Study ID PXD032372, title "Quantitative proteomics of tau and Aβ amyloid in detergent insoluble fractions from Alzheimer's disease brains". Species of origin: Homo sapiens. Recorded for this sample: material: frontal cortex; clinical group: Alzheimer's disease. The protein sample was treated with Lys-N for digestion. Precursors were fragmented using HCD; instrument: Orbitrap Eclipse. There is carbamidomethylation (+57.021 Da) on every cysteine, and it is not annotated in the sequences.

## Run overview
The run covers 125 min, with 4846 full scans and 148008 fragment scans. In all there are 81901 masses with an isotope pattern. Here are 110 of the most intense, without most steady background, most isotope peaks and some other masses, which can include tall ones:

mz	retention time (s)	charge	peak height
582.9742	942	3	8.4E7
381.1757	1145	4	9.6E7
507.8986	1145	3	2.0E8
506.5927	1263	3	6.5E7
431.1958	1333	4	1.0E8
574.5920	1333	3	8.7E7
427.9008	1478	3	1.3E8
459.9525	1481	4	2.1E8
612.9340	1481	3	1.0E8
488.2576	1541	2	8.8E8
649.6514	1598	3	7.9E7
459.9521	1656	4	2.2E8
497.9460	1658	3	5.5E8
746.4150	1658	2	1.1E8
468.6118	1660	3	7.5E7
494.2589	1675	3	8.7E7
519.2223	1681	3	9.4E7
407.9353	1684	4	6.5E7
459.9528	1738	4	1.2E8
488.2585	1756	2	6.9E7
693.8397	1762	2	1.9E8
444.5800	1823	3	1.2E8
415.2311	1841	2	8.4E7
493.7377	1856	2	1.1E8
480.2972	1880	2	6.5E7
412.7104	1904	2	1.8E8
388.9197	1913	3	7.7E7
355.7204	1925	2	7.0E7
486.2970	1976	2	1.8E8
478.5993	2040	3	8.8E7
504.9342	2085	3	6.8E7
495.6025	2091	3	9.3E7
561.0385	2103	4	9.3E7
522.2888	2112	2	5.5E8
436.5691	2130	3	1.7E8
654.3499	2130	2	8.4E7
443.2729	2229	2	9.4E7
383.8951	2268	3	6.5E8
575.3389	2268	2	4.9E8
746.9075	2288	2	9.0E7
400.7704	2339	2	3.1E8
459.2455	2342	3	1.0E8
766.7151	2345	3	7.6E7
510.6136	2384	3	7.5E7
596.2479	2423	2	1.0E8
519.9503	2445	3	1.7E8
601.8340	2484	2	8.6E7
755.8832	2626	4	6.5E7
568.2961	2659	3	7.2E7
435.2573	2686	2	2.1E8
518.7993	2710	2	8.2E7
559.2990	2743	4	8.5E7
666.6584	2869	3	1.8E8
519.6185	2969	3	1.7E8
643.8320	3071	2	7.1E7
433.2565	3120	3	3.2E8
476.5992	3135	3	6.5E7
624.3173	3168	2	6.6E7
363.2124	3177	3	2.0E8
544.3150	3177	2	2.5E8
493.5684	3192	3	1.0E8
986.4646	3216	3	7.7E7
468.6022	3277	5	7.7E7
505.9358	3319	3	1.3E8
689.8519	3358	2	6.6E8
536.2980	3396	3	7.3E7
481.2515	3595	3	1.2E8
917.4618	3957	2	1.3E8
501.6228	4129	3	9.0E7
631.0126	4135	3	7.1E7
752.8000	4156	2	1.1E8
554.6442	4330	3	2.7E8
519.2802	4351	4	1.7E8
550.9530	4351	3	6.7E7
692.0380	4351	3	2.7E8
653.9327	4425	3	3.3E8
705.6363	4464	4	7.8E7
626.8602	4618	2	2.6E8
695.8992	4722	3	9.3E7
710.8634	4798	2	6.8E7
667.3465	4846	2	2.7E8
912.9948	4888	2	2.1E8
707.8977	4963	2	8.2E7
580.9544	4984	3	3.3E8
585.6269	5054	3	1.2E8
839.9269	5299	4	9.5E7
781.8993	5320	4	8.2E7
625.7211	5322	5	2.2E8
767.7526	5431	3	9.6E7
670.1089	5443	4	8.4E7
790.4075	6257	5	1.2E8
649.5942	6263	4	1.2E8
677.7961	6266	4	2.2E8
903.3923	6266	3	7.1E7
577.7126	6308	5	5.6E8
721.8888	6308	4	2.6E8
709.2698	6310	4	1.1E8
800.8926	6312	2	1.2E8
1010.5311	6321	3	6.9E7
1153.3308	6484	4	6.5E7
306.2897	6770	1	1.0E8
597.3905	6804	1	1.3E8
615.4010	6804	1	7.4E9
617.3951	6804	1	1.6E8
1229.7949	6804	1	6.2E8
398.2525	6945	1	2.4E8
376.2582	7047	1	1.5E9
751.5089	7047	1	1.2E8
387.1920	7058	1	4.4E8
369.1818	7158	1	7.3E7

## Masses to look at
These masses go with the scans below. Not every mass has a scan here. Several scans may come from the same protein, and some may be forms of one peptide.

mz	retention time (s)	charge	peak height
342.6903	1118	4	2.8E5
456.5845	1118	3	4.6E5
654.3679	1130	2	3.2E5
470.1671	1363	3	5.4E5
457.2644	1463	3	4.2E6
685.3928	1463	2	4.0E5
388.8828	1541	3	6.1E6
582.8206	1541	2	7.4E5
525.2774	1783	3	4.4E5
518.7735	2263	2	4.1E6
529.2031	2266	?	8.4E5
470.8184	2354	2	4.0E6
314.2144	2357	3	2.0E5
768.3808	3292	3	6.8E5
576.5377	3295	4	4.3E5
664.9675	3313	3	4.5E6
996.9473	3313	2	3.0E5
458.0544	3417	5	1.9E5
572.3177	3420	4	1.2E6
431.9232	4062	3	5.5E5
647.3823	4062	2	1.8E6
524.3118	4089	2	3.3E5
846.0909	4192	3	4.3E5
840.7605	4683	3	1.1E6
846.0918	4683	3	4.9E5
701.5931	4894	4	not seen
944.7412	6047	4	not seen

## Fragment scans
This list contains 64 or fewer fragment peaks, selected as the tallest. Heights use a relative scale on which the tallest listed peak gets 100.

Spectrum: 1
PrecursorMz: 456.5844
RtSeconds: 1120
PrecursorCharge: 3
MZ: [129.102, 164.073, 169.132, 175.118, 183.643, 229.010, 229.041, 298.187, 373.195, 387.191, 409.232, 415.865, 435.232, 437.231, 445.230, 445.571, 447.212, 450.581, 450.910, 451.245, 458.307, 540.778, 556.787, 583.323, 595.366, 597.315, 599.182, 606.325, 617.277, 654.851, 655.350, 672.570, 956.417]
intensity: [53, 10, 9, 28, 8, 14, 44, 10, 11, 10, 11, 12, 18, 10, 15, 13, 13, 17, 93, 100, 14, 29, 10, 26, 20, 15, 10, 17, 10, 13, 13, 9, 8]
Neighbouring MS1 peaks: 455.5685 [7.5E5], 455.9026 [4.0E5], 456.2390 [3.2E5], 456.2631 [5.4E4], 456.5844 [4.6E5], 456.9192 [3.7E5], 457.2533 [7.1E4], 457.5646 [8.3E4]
Potential peptides:
#1 RVCSNRHGLIR 0.99
Assigned peaks:
mz,ion
451.245,precursor-NH3³⁺+i
450.910,precursor-NH3³⁺
540.778,b9²⁺
175.118,y1
595.366,y5
450.581,precursor-H2O³⁺
606.325,y10²⁺
597.315,b10²⁺
458.307,y4
447.212,b7-NH3²⁺
556.787,y9²⁺
387.191,b6²⁺
617.277,b5
298.187,y5²⁺

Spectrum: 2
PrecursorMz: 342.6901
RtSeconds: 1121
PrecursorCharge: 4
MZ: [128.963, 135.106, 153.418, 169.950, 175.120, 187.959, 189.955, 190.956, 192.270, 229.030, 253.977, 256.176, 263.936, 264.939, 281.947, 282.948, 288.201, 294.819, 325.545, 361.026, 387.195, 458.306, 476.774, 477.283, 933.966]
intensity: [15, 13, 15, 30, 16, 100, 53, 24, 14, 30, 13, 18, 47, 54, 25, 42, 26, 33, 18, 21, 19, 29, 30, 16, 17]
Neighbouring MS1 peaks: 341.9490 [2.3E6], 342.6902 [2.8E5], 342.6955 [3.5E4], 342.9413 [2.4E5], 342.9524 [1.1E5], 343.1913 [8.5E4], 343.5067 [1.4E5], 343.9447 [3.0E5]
Same neutral mass as scan 1, in a different charge state and at about the same time. Shared peaks include scan 1's b6²⁺, y1 and y4.
Potential peptides:
#1 RVCSNRHGLIR 0.99
Assigned peaks:
mz,ion
476.774,y8²⁺
458.306,y4
288.201,y2
387.195,b6²⁺
256.176,b2
175.120,y1

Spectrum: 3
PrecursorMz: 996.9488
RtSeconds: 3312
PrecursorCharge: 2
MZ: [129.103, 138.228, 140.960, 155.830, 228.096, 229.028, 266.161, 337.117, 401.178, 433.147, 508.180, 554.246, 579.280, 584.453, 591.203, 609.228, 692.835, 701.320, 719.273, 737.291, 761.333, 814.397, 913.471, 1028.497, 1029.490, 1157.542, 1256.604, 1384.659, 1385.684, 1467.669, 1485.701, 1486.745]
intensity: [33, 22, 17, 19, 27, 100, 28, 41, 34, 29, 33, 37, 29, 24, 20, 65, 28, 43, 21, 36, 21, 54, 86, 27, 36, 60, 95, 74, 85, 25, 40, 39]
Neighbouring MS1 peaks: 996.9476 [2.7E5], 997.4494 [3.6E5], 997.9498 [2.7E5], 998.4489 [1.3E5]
Potential peptides:
#1 KHGCAFLVDEVQTGGGCTG 0.99
Assigned peaks:
mz,ion
1256.604,b11
913.471,b8
1384.659,b12
609.228,y7
1157.542,b10
814.397,b7
701.320,b6
337.117,y3
1485.701,b13
554.246,b5
737.291,y8
508.180,y6
433.147,y5-H2O
579.280,b10²⁺
692.835,b12²⁺
266.161,b2
1028.497,b9
719.273,y8-H2O

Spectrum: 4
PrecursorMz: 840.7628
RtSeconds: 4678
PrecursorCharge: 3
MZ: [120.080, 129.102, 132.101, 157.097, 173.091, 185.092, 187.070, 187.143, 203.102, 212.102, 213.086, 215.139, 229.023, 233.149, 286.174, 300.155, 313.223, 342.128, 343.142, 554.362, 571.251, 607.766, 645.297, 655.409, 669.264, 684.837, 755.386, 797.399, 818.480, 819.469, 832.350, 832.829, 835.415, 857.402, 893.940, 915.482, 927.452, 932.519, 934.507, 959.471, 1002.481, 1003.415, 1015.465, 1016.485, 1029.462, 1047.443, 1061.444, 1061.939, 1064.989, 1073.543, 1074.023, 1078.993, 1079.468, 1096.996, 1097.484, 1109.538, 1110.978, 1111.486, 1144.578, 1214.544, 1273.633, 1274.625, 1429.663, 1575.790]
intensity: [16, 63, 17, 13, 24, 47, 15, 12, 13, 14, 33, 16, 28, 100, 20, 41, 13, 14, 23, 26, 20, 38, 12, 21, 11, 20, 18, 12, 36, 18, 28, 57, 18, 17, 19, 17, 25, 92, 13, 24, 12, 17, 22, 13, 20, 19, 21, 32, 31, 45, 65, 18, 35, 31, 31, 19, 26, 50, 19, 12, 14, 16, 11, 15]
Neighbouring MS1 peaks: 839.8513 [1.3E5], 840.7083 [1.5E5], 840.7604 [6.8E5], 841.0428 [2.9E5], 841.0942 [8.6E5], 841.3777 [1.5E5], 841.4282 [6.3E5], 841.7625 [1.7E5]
Potential peptides:
#1 KAIQLTYNPDESSKPNMIDAATL 0.99
Assigned peaks:
mz,ion
233.149,y2
932.519,b8
1073.543,b19²⁺
300.155,internal-IDA
818.480,b7
1064.989,b19-NH3²⁺
554.362,b5
927.452,y9-H2O
959.471,b17²⁺
343.142,internal-PNM
655.409,b6
571.251,internal-PNMID
286.174,y3-H2O
1144.578,b10
893.940,b16²⁺
915.482,b8-NH3
132.101,y1
215.139,y2-H2O
1274.625,b11+i
1575.790,b14
1273.633,b11
342.128,internal-PDE
313.223,b3
1429.663,b13-H2O

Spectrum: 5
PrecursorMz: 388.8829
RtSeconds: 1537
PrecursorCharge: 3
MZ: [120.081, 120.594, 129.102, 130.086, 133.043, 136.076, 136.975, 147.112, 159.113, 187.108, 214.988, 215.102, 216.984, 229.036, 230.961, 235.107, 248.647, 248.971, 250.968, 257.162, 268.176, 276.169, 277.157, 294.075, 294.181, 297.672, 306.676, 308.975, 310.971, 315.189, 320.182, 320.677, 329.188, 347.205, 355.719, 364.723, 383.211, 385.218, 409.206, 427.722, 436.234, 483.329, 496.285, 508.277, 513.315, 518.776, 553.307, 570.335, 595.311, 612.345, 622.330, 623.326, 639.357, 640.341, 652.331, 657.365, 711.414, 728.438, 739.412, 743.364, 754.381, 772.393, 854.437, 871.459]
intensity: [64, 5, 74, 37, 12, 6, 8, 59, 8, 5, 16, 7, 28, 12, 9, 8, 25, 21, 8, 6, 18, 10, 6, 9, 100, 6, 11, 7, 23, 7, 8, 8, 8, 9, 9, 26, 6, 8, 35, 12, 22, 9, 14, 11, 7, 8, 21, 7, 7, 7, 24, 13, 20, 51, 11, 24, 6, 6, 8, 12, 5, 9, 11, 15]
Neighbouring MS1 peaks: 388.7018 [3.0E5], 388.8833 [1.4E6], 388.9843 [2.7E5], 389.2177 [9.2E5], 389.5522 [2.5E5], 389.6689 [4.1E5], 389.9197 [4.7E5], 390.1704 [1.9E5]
Potential peptides:
#1 KRLDGSVDFK 0.99
Assigned peaks:
mz,ion
294.181,y2
129.102,y1-H2O
120.081,F immonium
147.112,y1
640.341,b6-NH3
130.086,y1-NH3
409.206,y3
248.647,b4-NH3²⁺
657.365,b6
436.234,b8²⁺
553.307,b5-NH3
639.357,b6-H2O
268.176,b2-NH3
871.459,b8
496.285,b4-NH3
427.722,b8-NH3²⁺
652.331,y6
508.277,y4
854.437,b8-NH3
276.169,y2-H2O
518.776,y9²⁺
320.182,b6-H2O²⁺
329.188,b6²⁺
159.113,internal-SV-CO
385.218,internal-RLD
320.677,b6-NH3²⁺
739.412,b7-NH3
595.311,y5
570.335,b5
215.102,internal-VD
513.315,b4
277.157,y2-NH3
257.162,b4²⁺
383.211,precursor-NH3³⁺
187.108,internal-SV

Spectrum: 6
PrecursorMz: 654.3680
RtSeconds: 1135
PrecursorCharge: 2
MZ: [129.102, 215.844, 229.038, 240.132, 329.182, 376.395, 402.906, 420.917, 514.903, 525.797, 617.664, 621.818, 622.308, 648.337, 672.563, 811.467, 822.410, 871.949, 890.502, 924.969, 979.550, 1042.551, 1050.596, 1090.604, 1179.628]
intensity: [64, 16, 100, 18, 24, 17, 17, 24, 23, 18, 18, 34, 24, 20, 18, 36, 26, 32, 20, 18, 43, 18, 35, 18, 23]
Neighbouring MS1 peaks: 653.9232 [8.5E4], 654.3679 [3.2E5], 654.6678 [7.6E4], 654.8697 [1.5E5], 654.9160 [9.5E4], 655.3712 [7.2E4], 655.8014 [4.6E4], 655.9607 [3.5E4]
Potential peptides:
#1 KEAPAPPKAEAKA 0.99
Assigned peaks:
mz,ion
979.550,y10
811.467,y8
1050.596,y11
329.182,b3
1179.628,y12
890.502,b9
1090.604,b11
240.132,b2-H2O
525.797,y11²⁺

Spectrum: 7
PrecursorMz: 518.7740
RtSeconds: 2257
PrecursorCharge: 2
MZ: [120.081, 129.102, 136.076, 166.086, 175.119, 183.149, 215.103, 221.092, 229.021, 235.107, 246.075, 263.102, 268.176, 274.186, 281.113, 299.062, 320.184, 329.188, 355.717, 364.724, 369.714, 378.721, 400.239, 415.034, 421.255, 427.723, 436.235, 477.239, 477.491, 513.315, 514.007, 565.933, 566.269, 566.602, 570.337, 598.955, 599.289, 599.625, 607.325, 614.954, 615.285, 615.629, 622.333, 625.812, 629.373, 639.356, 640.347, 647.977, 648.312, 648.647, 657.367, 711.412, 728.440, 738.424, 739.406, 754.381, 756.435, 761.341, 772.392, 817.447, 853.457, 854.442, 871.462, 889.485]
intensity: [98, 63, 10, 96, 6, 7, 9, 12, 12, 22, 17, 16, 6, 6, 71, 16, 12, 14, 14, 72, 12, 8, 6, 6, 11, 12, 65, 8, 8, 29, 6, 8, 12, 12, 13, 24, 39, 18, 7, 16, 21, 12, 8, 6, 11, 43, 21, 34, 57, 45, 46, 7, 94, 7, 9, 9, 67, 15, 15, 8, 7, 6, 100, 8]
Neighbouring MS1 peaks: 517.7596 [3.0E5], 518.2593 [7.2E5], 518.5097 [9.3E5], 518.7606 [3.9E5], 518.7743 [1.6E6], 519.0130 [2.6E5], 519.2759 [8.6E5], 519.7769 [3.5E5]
Relative to scan 5, this peptide measures about 128.09 Da lighter. Shared peaks include that scan's b4, b5, b6, b6²⁺, b8 and b8²⁺. Shifted by that mass: scan 5's y2 to 166.086 (y1 here), y3 to 281.113 (y2 here).
Potential peptides:
#1 KRLDGSVDF 0.99
Assigned peaks:
mz,ion
871.462,b8
120.081,F immonium
166.086,y1
728.440,a7
281.113,y2
756.435,b7
436.235,b8²⁺
657.367,b6
639.356,b6-H2O
513.315,b4
640.347,b6-NH3
263.102,y2-H2O
329.188,b6²⁺
570.337,b5
320.184,b6-H2O²⁺
427.723,b8-NH3²⁺
369.714,b7-H2O²⁺
629.373,a6
739.406,b7-NH3
215.103,internal-VD
378.721,b7²⁺
738.424,b7-H2O
853.457,b8-H2O
854.442,b8-NH3
268.176,b2-NH3

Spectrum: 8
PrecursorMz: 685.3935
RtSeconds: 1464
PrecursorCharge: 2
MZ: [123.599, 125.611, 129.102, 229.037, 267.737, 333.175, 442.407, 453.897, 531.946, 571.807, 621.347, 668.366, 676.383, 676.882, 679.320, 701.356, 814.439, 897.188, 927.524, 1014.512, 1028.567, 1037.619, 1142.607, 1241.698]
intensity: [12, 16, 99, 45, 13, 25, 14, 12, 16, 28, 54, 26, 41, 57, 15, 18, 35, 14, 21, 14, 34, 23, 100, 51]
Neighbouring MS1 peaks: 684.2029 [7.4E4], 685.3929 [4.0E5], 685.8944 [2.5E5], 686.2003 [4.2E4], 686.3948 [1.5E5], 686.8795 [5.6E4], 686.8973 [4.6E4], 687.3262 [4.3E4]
Potential peptides:
#1 KVNTLIRPDGEK 0.99
Assigned peaks:
mz,ion
1142.607,y10
129.102,y1-H2O
676.882,precursor-NH3²⁺
621.347,y11²⁺
1241.698,y11
676.383,precursor-H2O²⁺
814.439,y7
1028.567,y9
571.807,y10²⁺
333.175,y3
1037.619,b9
927.524,y8
701.356,y6

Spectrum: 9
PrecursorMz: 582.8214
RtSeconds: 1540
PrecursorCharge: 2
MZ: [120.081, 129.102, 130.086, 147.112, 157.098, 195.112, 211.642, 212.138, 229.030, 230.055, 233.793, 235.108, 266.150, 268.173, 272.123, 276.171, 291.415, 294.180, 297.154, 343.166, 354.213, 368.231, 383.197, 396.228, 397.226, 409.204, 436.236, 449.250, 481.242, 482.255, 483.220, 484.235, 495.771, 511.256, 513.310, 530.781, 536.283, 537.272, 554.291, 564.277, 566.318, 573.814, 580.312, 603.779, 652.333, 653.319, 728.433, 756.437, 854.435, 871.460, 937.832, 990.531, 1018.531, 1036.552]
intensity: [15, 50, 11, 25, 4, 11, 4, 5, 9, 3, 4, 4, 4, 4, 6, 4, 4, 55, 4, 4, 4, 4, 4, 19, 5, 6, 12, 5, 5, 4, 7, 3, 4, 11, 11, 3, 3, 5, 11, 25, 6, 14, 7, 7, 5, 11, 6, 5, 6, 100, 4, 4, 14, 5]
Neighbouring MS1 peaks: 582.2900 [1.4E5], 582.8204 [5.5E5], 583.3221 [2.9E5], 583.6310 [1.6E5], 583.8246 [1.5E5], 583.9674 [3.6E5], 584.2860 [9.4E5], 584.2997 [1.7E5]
The same neutral mass as scan 5, at another charge and at about the same time. The peaks in common include that scan's b4, b8, b8²⁺, y1, y2, y3 and y6.
Potential peptides:
#1 KRLDGSVDFK 0.99
Assigned peaks:
mz,ion
871.460,b8
294.180,y2
129.102,y1-H2O
147.112,y1
120.081,F immonium
573.814,precursor-H2O²⁺
1018.531,b9
436.236,b8²⁺
130.086,y1-NH3
513.310,b4
854.435,b8-NH3
409.204,y3
756.437,b7
652.333,y6
1036.552,y9
268.173,b2-NH3
990.531,a9
276.171,y2-H2O

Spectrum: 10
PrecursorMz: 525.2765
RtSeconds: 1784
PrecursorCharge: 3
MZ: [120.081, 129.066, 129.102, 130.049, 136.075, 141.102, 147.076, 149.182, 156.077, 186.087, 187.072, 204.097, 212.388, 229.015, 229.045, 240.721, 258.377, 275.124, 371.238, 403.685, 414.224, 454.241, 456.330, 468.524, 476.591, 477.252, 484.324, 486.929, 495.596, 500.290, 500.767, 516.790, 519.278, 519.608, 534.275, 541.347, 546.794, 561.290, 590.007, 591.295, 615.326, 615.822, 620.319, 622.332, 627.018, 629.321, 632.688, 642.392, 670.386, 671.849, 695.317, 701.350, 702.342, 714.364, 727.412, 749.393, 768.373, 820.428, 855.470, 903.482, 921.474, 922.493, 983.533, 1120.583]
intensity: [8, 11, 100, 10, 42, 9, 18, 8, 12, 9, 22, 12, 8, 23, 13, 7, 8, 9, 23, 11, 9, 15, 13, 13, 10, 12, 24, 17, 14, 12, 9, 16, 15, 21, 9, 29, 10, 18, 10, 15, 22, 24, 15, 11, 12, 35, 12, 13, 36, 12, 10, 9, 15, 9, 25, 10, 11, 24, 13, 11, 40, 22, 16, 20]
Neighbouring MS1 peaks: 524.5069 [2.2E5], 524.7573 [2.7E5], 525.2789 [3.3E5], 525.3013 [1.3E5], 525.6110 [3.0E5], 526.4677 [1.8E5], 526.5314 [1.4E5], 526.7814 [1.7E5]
Potential peptides:
#1 RLTIGEGQQHHLGGA 0.99
Assigned peaks:
mz,ion
670.386,b6
629.321,b11²⁺
541.347,b5
727.412,b7
484.324,b4
371.238,b3
519.608,precursor-NH3³⁺
1120.583,b10
147.076,y2
983.533,b9
591.295,y6
702.342,y7-NH3
519.278,precursor-H2O³⁺
620.319,b11-H2O²⁺
454.241,y5
855.470,b8
456.330,a4
642.392,a6
204.097,y3
129.066,y2-H2O
186.087,y3-H2O

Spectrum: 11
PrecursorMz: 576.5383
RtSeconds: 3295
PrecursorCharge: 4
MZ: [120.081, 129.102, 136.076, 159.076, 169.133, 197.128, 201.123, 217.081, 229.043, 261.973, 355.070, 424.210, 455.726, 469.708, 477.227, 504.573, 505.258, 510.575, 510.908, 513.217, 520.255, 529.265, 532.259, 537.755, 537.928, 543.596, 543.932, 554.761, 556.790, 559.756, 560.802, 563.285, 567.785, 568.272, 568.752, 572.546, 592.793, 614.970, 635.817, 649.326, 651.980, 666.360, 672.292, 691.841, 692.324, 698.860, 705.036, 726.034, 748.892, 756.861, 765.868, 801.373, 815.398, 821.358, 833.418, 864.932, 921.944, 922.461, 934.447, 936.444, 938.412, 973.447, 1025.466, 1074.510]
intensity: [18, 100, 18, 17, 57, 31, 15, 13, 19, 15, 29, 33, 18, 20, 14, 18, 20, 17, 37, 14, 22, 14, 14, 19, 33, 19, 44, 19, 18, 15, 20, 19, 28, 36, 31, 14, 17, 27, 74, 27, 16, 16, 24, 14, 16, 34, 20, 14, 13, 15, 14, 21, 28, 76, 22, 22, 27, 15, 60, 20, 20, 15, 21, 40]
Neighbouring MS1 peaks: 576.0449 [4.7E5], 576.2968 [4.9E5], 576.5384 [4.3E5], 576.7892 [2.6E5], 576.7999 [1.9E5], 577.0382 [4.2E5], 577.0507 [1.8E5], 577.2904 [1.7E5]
Potential peptides:
#1 KGCFQAEIVPVTTTVHDDKGT 0.90
Assigned peaks:
mz,ion
821.358,b7
635.817,y12²⁺
934.447,b8
1074.510,y10
424.210,y12³⁺
672.292,y6
833.418,y16-NH3²⁺
537.755,y10²⁺
120.081,F immonium
556.790,b10-H2O²⁺
159.076,y2-H2O
692.324,b6
973.447,y9

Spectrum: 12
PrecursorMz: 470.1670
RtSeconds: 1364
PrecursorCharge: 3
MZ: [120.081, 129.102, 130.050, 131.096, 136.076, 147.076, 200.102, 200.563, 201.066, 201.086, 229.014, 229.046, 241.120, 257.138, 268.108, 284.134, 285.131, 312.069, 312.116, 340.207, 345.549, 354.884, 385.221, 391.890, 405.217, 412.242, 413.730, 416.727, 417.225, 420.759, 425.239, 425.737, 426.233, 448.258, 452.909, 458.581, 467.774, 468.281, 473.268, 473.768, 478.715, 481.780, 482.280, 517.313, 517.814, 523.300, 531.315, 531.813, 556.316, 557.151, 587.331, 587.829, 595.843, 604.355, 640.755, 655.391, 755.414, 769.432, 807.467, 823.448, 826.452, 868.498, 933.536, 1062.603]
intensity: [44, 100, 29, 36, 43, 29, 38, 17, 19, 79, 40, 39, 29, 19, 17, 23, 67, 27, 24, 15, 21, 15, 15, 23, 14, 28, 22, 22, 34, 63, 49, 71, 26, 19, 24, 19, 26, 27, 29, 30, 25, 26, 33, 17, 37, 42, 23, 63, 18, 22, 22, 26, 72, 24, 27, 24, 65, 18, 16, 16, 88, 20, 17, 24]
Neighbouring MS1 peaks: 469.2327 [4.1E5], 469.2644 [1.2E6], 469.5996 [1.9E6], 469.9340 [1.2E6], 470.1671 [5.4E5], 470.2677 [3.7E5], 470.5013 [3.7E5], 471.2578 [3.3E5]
Potential peptides: unknown

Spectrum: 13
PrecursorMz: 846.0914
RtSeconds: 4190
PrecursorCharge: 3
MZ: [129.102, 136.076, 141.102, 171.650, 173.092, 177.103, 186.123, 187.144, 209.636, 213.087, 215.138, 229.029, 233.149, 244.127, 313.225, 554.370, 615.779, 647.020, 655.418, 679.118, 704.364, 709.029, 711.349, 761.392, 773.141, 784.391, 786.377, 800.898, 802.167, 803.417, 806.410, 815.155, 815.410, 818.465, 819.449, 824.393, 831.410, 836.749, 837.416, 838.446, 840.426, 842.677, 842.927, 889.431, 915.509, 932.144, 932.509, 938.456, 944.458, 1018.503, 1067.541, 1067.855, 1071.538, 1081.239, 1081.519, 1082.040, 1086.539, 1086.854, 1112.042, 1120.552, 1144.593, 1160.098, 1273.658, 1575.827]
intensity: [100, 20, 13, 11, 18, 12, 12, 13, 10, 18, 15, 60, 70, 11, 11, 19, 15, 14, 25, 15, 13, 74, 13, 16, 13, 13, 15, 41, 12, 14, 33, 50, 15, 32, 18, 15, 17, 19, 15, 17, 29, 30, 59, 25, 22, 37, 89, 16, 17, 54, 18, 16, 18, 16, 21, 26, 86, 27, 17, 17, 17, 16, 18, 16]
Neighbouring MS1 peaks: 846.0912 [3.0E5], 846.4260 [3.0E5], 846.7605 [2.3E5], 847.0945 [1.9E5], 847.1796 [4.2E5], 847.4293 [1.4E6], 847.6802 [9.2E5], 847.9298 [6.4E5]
Relative to scan 4, the neutral mass is about 15.99 Da heavier. Recurring here: scan 4's b3, b5, b6, b7, b8, b10, b11 and y2. Moved by the same mass, divided by the ion's charge: that scan's b19²⁺ to 1081.519.
Potential peptides:
#1 KAIQLTYNPDESSKPNM[+15.9949]IDAATL 0.90
Assigned peaks:
mz,ion
932.509,b8
233.149,y2
818.465,b7
840.426,precursor-NH3³⁺
655.418,b6
915.509,b8-NH3
1081.519,b19²⁺
136.076,Y immonium
554.370,b5
1273.658,b11
1071.538,y10-H2O
944.458,y9-NH3
1144.593,b10
1575.827,b14
215.138,y2-H2O
313.225,b3

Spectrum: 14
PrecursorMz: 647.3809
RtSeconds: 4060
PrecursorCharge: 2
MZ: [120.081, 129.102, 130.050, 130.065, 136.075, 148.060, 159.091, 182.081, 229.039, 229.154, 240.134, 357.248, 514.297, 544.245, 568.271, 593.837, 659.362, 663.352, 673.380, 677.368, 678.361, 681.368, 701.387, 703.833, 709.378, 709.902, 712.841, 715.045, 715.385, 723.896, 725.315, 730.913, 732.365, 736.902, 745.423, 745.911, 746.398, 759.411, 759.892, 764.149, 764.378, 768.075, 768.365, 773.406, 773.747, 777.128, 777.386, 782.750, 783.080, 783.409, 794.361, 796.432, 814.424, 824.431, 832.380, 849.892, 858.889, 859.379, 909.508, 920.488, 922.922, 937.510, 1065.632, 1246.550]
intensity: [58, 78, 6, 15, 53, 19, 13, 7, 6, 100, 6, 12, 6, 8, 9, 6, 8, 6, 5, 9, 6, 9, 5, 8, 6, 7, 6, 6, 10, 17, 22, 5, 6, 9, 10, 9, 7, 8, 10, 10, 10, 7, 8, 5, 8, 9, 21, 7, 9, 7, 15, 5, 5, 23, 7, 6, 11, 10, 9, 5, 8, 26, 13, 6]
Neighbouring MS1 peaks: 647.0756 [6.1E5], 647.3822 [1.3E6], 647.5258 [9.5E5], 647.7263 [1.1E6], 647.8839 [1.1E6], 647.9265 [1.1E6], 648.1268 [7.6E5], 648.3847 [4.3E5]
Potential peptides:
#1 KQSGLYFIKPL 0.99
Assigned peaks:
mz,ion
229.154,y2
120.081,F immonium
136.075,Y immonium
937.510,b8
824.431,b7
357.248,y3
677.368,b6
240.134,b2-NH3
514.297,b5
796.432,a7
920.488,b8-NH3

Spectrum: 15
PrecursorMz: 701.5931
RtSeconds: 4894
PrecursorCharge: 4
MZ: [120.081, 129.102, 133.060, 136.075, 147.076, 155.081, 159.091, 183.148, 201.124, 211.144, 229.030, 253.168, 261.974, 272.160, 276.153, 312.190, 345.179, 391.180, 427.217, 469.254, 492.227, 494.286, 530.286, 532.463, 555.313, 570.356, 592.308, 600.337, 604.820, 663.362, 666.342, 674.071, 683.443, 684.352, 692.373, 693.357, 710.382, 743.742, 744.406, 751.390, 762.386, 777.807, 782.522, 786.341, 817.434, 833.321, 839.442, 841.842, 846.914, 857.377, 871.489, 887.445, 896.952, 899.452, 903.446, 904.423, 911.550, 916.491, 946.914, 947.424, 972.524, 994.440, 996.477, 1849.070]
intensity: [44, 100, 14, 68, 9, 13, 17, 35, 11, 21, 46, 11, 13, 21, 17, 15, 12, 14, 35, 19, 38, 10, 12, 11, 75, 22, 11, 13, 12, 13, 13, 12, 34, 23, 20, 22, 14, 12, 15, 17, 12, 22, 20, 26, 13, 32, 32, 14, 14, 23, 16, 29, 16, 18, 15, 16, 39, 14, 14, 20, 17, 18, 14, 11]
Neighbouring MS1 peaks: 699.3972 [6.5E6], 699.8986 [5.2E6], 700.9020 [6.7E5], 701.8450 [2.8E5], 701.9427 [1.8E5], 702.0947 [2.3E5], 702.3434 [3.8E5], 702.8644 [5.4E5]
Potential peptides:
#1 KTVAGIIVEPIQSEGGDN[+0.9840]HASDDFFR 0.80
Assigned peaks:
mz,ion
120.081,F immonium
911.550,b9
683.443,b7
833.321,y15-NH3²⁺
839.442,b17-NH3²⁺
786.341,y6
857.377,y7
570.356,b6
777.807,y14²⁺
272.160,internal-TVA
782.522,b8
947.424,y17²⁺+i
469.254,y3
994.440,y8
896.952,b18-NH3²⁺
312.190,b3-NH3
946.914,y17²⁺
841.842,y15²⁺

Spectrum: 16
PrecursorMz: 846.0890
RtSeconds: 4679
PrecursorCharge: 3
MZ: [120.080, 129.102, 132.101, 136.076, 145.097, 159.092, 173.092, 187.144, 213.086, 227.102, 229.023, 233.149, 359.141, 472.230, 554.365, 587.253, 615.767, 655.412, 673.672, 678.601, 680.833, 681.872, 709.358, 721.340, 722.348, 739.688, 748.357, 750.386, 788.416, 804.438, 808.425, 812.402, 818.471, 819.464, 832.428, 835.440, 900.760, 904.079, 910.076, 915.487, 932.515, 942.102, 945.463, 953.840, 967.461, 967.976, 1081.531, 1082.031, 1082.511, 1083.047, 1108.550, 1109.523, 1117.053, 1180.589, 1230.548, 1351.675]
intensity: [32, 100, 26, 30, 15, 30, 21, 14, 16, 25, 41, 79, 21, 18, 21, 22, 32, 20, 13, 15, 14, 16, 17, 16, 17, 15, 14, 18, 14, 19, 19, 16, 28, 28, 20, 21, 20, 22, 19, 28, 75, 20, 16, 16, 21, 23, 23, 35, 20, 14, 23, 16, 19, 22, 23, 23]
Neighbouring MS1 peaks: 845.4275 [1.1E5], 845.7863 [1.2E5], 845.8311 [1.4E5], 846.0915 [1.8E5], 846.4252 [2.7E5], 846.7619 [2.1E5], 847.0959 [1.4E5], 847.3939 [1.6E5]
The same precursor as scan 13, but 8 min later. Recurring here: scan 13's b5, b6, b7, b8, b19²⁺ and y2.
Potential peptides:
#1 KAIQLTYNPDESSKPNM[+15.9949]IDAATL 0.99
Assigned peaks:
mz,ion
233.149,y2
932.515,b8
1082.031,b19²⁺+i
136.076,Y immonium
915.487,b8-NH3
818.471,b7
132.101,y1
1108.550,b20-NH3²⁺
1081.531,b19²⁺
967.461,b17²⁺
554.365,b5
655.412,b6
1117.053,b20²⁺
788.416,b14²⁺
680.833,b12²⁺

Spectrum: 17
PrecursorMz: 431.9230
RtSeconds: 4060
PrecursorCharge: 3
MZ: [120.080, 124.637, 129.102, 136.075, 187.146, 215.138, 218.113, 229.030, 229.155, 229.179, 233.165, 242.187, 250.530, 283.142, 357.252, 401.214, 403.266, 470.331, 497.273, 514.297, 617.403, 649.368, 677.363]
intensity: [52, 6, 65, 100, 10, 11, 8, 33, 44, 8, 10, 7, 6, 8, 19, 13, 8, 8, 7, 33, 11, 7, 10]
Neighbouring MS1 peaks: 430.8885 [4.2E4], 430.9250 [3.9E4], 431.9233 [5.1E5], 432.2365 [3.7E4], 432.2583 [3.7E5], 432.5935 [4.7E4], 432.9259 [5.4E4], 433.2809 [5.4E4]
The same neutral mass as scan 14, in a different charge state and at about the same time. Recurring here: that scan's b5, b6, y2 and y3.
Potential peptides:
#1 KQSGLYFIKPL 0.99
Assigned peaks:
mz,ion
136.075,Y immonium
120.080,b2-H2O²⁺
229.155,y2
514.297,b5
357.252,y3
401.214,b4
617.403,y5
677.363,b6
470.331,y4
497.273,b5-NH3
242.187,internal-IK
649.368,a6

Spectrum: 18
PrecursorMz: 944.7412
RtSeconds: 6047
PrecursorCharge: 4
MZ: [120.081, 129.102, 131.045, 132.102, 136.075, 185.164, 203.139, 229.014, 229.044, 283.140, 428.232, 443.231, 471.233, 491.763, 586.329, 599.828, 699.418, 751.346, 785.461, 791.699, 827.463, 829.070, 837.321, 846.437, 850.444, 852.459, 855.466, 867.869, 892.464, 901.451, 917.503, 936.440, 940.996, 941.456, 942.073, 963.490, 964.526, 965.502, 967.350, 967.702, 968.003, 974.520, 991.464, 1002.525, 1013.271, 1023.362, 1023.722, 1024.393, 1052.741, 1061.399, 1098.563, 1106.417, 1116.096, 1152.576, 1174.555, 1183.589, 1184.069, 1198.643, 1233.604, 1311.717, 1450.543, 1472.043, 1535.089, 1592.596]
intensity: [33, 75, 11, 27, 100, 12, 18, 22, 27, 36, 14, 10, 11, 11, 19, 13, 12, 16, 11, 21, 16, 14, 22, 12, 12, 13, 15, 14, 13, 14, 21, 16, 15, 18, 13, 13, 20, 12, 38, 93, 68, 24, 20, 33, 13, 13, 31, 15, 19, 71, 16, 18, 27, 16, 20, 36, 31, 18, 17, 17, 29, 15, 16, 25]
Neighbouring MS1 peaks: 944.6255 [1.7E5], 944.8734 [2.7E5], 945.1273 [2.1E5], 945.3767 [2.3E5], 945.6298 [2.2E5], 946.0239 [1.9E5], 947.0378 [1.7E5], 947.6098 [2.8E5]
Potential peptides:
#1 KQLSPTEAFPVLVGDMDNSGSLNAQVIHQLGPGLRS 0.90
Assigned peaks:
mz,ion
1183.589,y23²⁺
120.081,b2-H2O²⁺
1002.525,b9
974.520,y19²⁺
917.503,y18²⁺
1174.555,y23-H2O²⁺
964.526,y9
586.329,y6
1198.643,b11
1311.717,b12
827.463,y8
855.466,b8
428.232,b8²⁺
599.828,b11²⁺
965.502,y19-H2O²⁺
699.418,y7

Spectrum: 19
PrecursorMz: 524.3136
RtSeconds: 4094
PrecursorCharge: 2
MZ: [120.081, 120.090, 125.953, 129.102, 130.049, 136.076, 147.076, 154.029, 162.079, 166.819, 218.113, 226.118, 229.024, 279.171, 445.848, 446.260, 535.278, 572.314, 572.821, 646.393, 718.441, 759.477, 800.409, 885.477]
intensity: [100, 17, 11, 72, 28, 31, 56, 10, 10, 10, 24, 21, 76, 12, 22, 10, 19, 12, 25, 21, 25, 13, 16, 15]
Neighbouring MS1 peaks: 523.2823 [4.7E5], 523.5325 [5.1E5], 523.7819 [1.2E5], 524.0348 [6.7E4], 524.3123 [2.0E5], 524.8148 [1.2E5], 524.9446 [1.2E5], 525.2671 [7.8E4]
Potential peptides:
#1 KFLSAVLAAQ 0.90
Assigned peaks:
mz,ion
120.081,F immonium
147.076,y1
130.049,y1-NH3
218.113,y2
646.393,b6
759.477,b7

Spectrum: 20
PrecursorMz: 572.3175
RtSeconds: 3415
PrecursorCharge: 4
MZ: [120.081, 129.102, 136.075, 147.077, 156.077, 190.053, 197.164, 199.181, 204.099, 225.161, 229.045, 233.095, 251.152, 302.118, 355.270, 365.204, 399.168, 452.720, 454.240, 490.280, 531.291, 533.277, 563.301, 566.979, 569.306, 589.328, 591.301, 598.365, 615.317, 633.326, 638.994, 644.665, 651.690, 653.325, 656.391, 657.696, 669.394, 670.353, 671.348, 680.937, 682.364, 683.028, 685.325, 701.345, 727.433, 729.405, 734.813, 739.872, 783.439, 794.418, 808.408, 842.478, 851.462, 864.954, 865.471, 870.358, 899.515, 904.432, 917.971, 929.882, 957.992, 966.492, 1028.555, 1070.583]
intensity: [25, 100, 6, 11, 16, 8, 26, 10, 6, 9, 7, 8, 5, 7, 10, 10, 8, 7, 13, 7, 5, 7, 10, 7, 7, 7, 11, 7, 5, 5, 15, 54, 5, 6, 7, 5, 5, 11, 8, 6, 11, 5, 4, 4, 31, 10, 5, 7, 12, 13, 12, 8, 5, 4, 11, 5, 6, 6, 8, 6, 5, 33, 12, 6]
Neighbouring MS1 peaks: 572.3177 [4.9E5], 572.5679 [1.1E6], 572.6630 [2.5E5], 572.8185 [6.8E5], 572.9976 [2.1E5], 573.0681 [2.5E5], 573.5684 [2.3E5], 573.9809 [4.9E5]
Compared with scan 10, this peptide measures about 712.43 Da heavier. Recurring here: scan 10's y2, y3, y5 and y6.
Potential peptides:
#1 KIIPFNRLTIGEGQQHHLGGA 0.90
Assigned peaks:
mz,ion
644.665,y18³⁺
966.492,y18²⁺
120.081,F immonium
454.240,y5
147.077,y2
591.301,y6
682.364,y19³⁺
355.270,b3
563.301,y16³⁺
729.405,internal-PFNRLT
225.161,b2-NH3
917.971,y17²⁺
452.720,y9²⁺
204.099,y3
1070.583,b19²⁺
904.432,y9
957.992,y18-NH3²⁺

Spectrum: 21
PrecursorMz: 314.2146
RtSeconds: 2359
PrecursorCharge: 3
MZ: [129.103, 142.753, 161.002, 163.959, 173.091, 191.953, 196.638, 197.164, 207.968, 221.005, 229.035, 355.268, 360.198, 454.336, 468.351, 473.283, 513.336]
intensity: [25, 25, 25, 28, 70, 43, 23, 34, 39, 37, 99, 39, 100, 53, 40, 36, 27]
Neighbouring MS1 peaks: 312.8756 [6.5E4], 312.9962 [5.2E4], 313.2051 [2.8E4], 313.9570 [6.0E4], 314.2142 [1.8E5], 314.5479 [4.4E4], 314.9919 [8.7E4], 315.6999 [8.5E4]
Potential peptides:
#1 KLILIARN 0.90
Assigned peaks:
mz,ion
360.198,y3
468.351,b4
355.268,b3
473.283,y4

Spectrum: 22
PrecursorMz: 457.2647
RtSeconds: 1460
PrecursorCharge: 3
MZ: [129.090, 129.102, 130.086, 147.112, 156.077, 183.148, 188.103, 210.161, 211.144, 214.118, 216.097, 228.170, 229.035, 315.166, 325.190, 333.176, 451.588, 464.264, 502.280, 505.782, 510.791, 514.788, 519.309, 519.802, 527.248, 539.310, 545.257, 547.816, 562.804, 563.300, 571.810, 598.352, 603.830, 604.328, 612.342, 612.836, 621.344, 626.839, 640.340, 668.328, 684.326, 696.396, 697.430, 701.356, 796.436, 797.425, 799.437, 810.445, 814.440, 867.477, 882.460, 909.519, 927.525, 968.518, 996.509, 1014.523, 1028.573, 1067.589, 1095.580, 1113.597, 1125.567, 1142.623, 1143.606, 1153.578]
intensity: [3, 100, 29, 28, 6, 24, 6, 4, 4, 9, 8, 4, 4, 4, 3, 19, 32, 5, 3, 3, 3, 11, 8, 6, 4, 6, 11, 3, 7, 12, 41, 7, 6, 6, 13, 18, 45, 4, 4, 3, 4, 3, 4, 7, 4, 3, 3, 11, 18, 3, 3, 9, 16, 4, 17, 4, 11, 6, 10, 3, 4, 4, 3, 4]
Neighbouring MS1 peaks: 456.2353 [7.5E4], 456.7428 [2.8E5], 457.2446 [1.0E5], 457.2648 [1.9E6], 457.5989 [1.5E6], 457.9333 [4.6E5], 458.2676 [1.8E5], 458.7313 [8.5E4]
The same neutral mass as scan 8, in a different charge state and at about the same time. Shared peaks include that scan's y3, y6, y7, y8, y9, y10, y10²⁺ and y11²⁺.
Potential peptides:
#1 KVNTLIRPDGEK 0.99
Assigned peaks:
mz,ion
129.102,y1-H2O
621.344,y11²⁺
571.810,y10²⁺
451.588,precursor-NH3³⁺
130.086,y1-NH3
147.112,y1
333.176,y3
612.836,y11-NH3²⁺
814.440,y7
927.525,y8
612.342,b11²⁺
563.300,y10-NH3²⁺
1028.573,y9
514.788,y9²⁺
545.257,y5
214.118,internal-VN
909.519,y8-H2O
216.097,internal-NT
519.309,b9²⁺
562.804,y10-H2O²⁺
701.356,y6
604.328,b11-NH3²⁺+i
188.103,internal-NT-CO
603.830,b11-NH3²⁺
464.264,y8²⁺
211.144,b2-NH3
315.166,y3-H2O
210.161,b2-H2O
1142.623,y10
228.170,b2
796.436,y7-H2O
527.248,y5-H2O
684.326,y6-NH3
325.190,b3-NH3
505.782,y9-H2O²⁺
510.791,b9-NH3²⁺
547.816,b10²⁺

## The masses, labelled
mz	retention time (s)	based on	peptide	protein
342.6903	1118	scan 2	RVCSNRHGLIR	RPS29
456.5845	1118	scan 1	RVCSNRHGLIR	RPS29
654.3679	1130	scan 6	KEAPAPPKAEAKA	RPL23A
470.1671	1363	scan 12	unknown	-
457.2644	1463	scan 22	KVNTLIRPDGEK	RPL23A
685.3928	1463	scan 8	KVNTLIRPDGEK	RPL23A
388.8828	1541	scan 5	KRLDGSVDFK	FGG
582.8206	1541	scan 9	KRLDGSVDFK	FGG
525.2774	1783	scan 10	RLTIGEGQQHHLGGA	FGG
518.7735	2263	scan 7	KRLDGSVDF	FGG
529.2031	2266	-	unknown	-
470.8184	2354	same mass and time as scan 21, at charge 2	KLILIARN	ABAT
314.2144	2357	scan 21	KLILIARN	ABAT
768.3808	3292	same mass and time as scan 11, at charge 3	KGCFQAEIVPVTTTVHDDKGT	ACAA1
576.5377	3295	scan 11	KGCFQAEIVPVTTTVHDDKGT	ACAA1
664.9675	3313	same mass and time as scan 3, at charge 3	KHGCAFLVDEVQTGGGCTG	ABAT
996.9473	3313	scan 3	KHGCAFLVDEVQTGGGCTG	ABAT
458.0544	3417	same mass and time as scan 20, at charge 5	KIIPFNRLTIGEGQQHHLGGA	FGG
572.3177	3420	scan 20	KIIPFNRLTIGEGQQHHLGGA	FGG
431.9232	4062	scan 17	KQSGLYFIKPL	FGG
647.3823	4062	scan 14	KQSGLYFIKPL	FGG
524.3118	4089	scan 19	KFLSAVLAAQ	OCRL
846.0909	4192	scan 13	KAIQLTYNPDESSKPNM[+15.9949]IDAATL	FGG
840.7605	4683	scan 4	KAIQLTYNPDESSKPNMIDAATL	FGG
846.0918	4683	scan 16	KAIQLTYNPDESSKPNM[+15.9949]IDAATL	FGG
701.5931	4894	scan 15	KTVAGIIVEPIQSEGGDN[+0.9840]HASDDFFR (uncertain)	ABAT, if the peptide is right
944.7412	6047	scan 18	KQLSPTEAFPVLVGDMDNSGSLNAQVIHQLGPGLRS	TOMM40

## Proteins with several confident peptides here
- Scans 3 and 21: 2 peptides of 4-aminobutyrate aminotransferase, mitochondrial (ABAT, P80404). These scans cover residues 318-336 and 452-459 of its 500 residues. Scan 15 may belong here too.
- Scans 4, 5, 7, 9, 10, 13, 14, 16, 17 and 20: 6 peptides of Fibrinogen gamma chain (FGG, P02679). These scans cover residues 88-110, 188-198, 222-231 and 411-431 of its 453 residues.
- Scans 6, 8 and 22: 2 peptides of Large ribosomal subunit protein uL23 (RPL23A, P62750). These scans cover residues 7-19 and 123-134 of its 156 residues.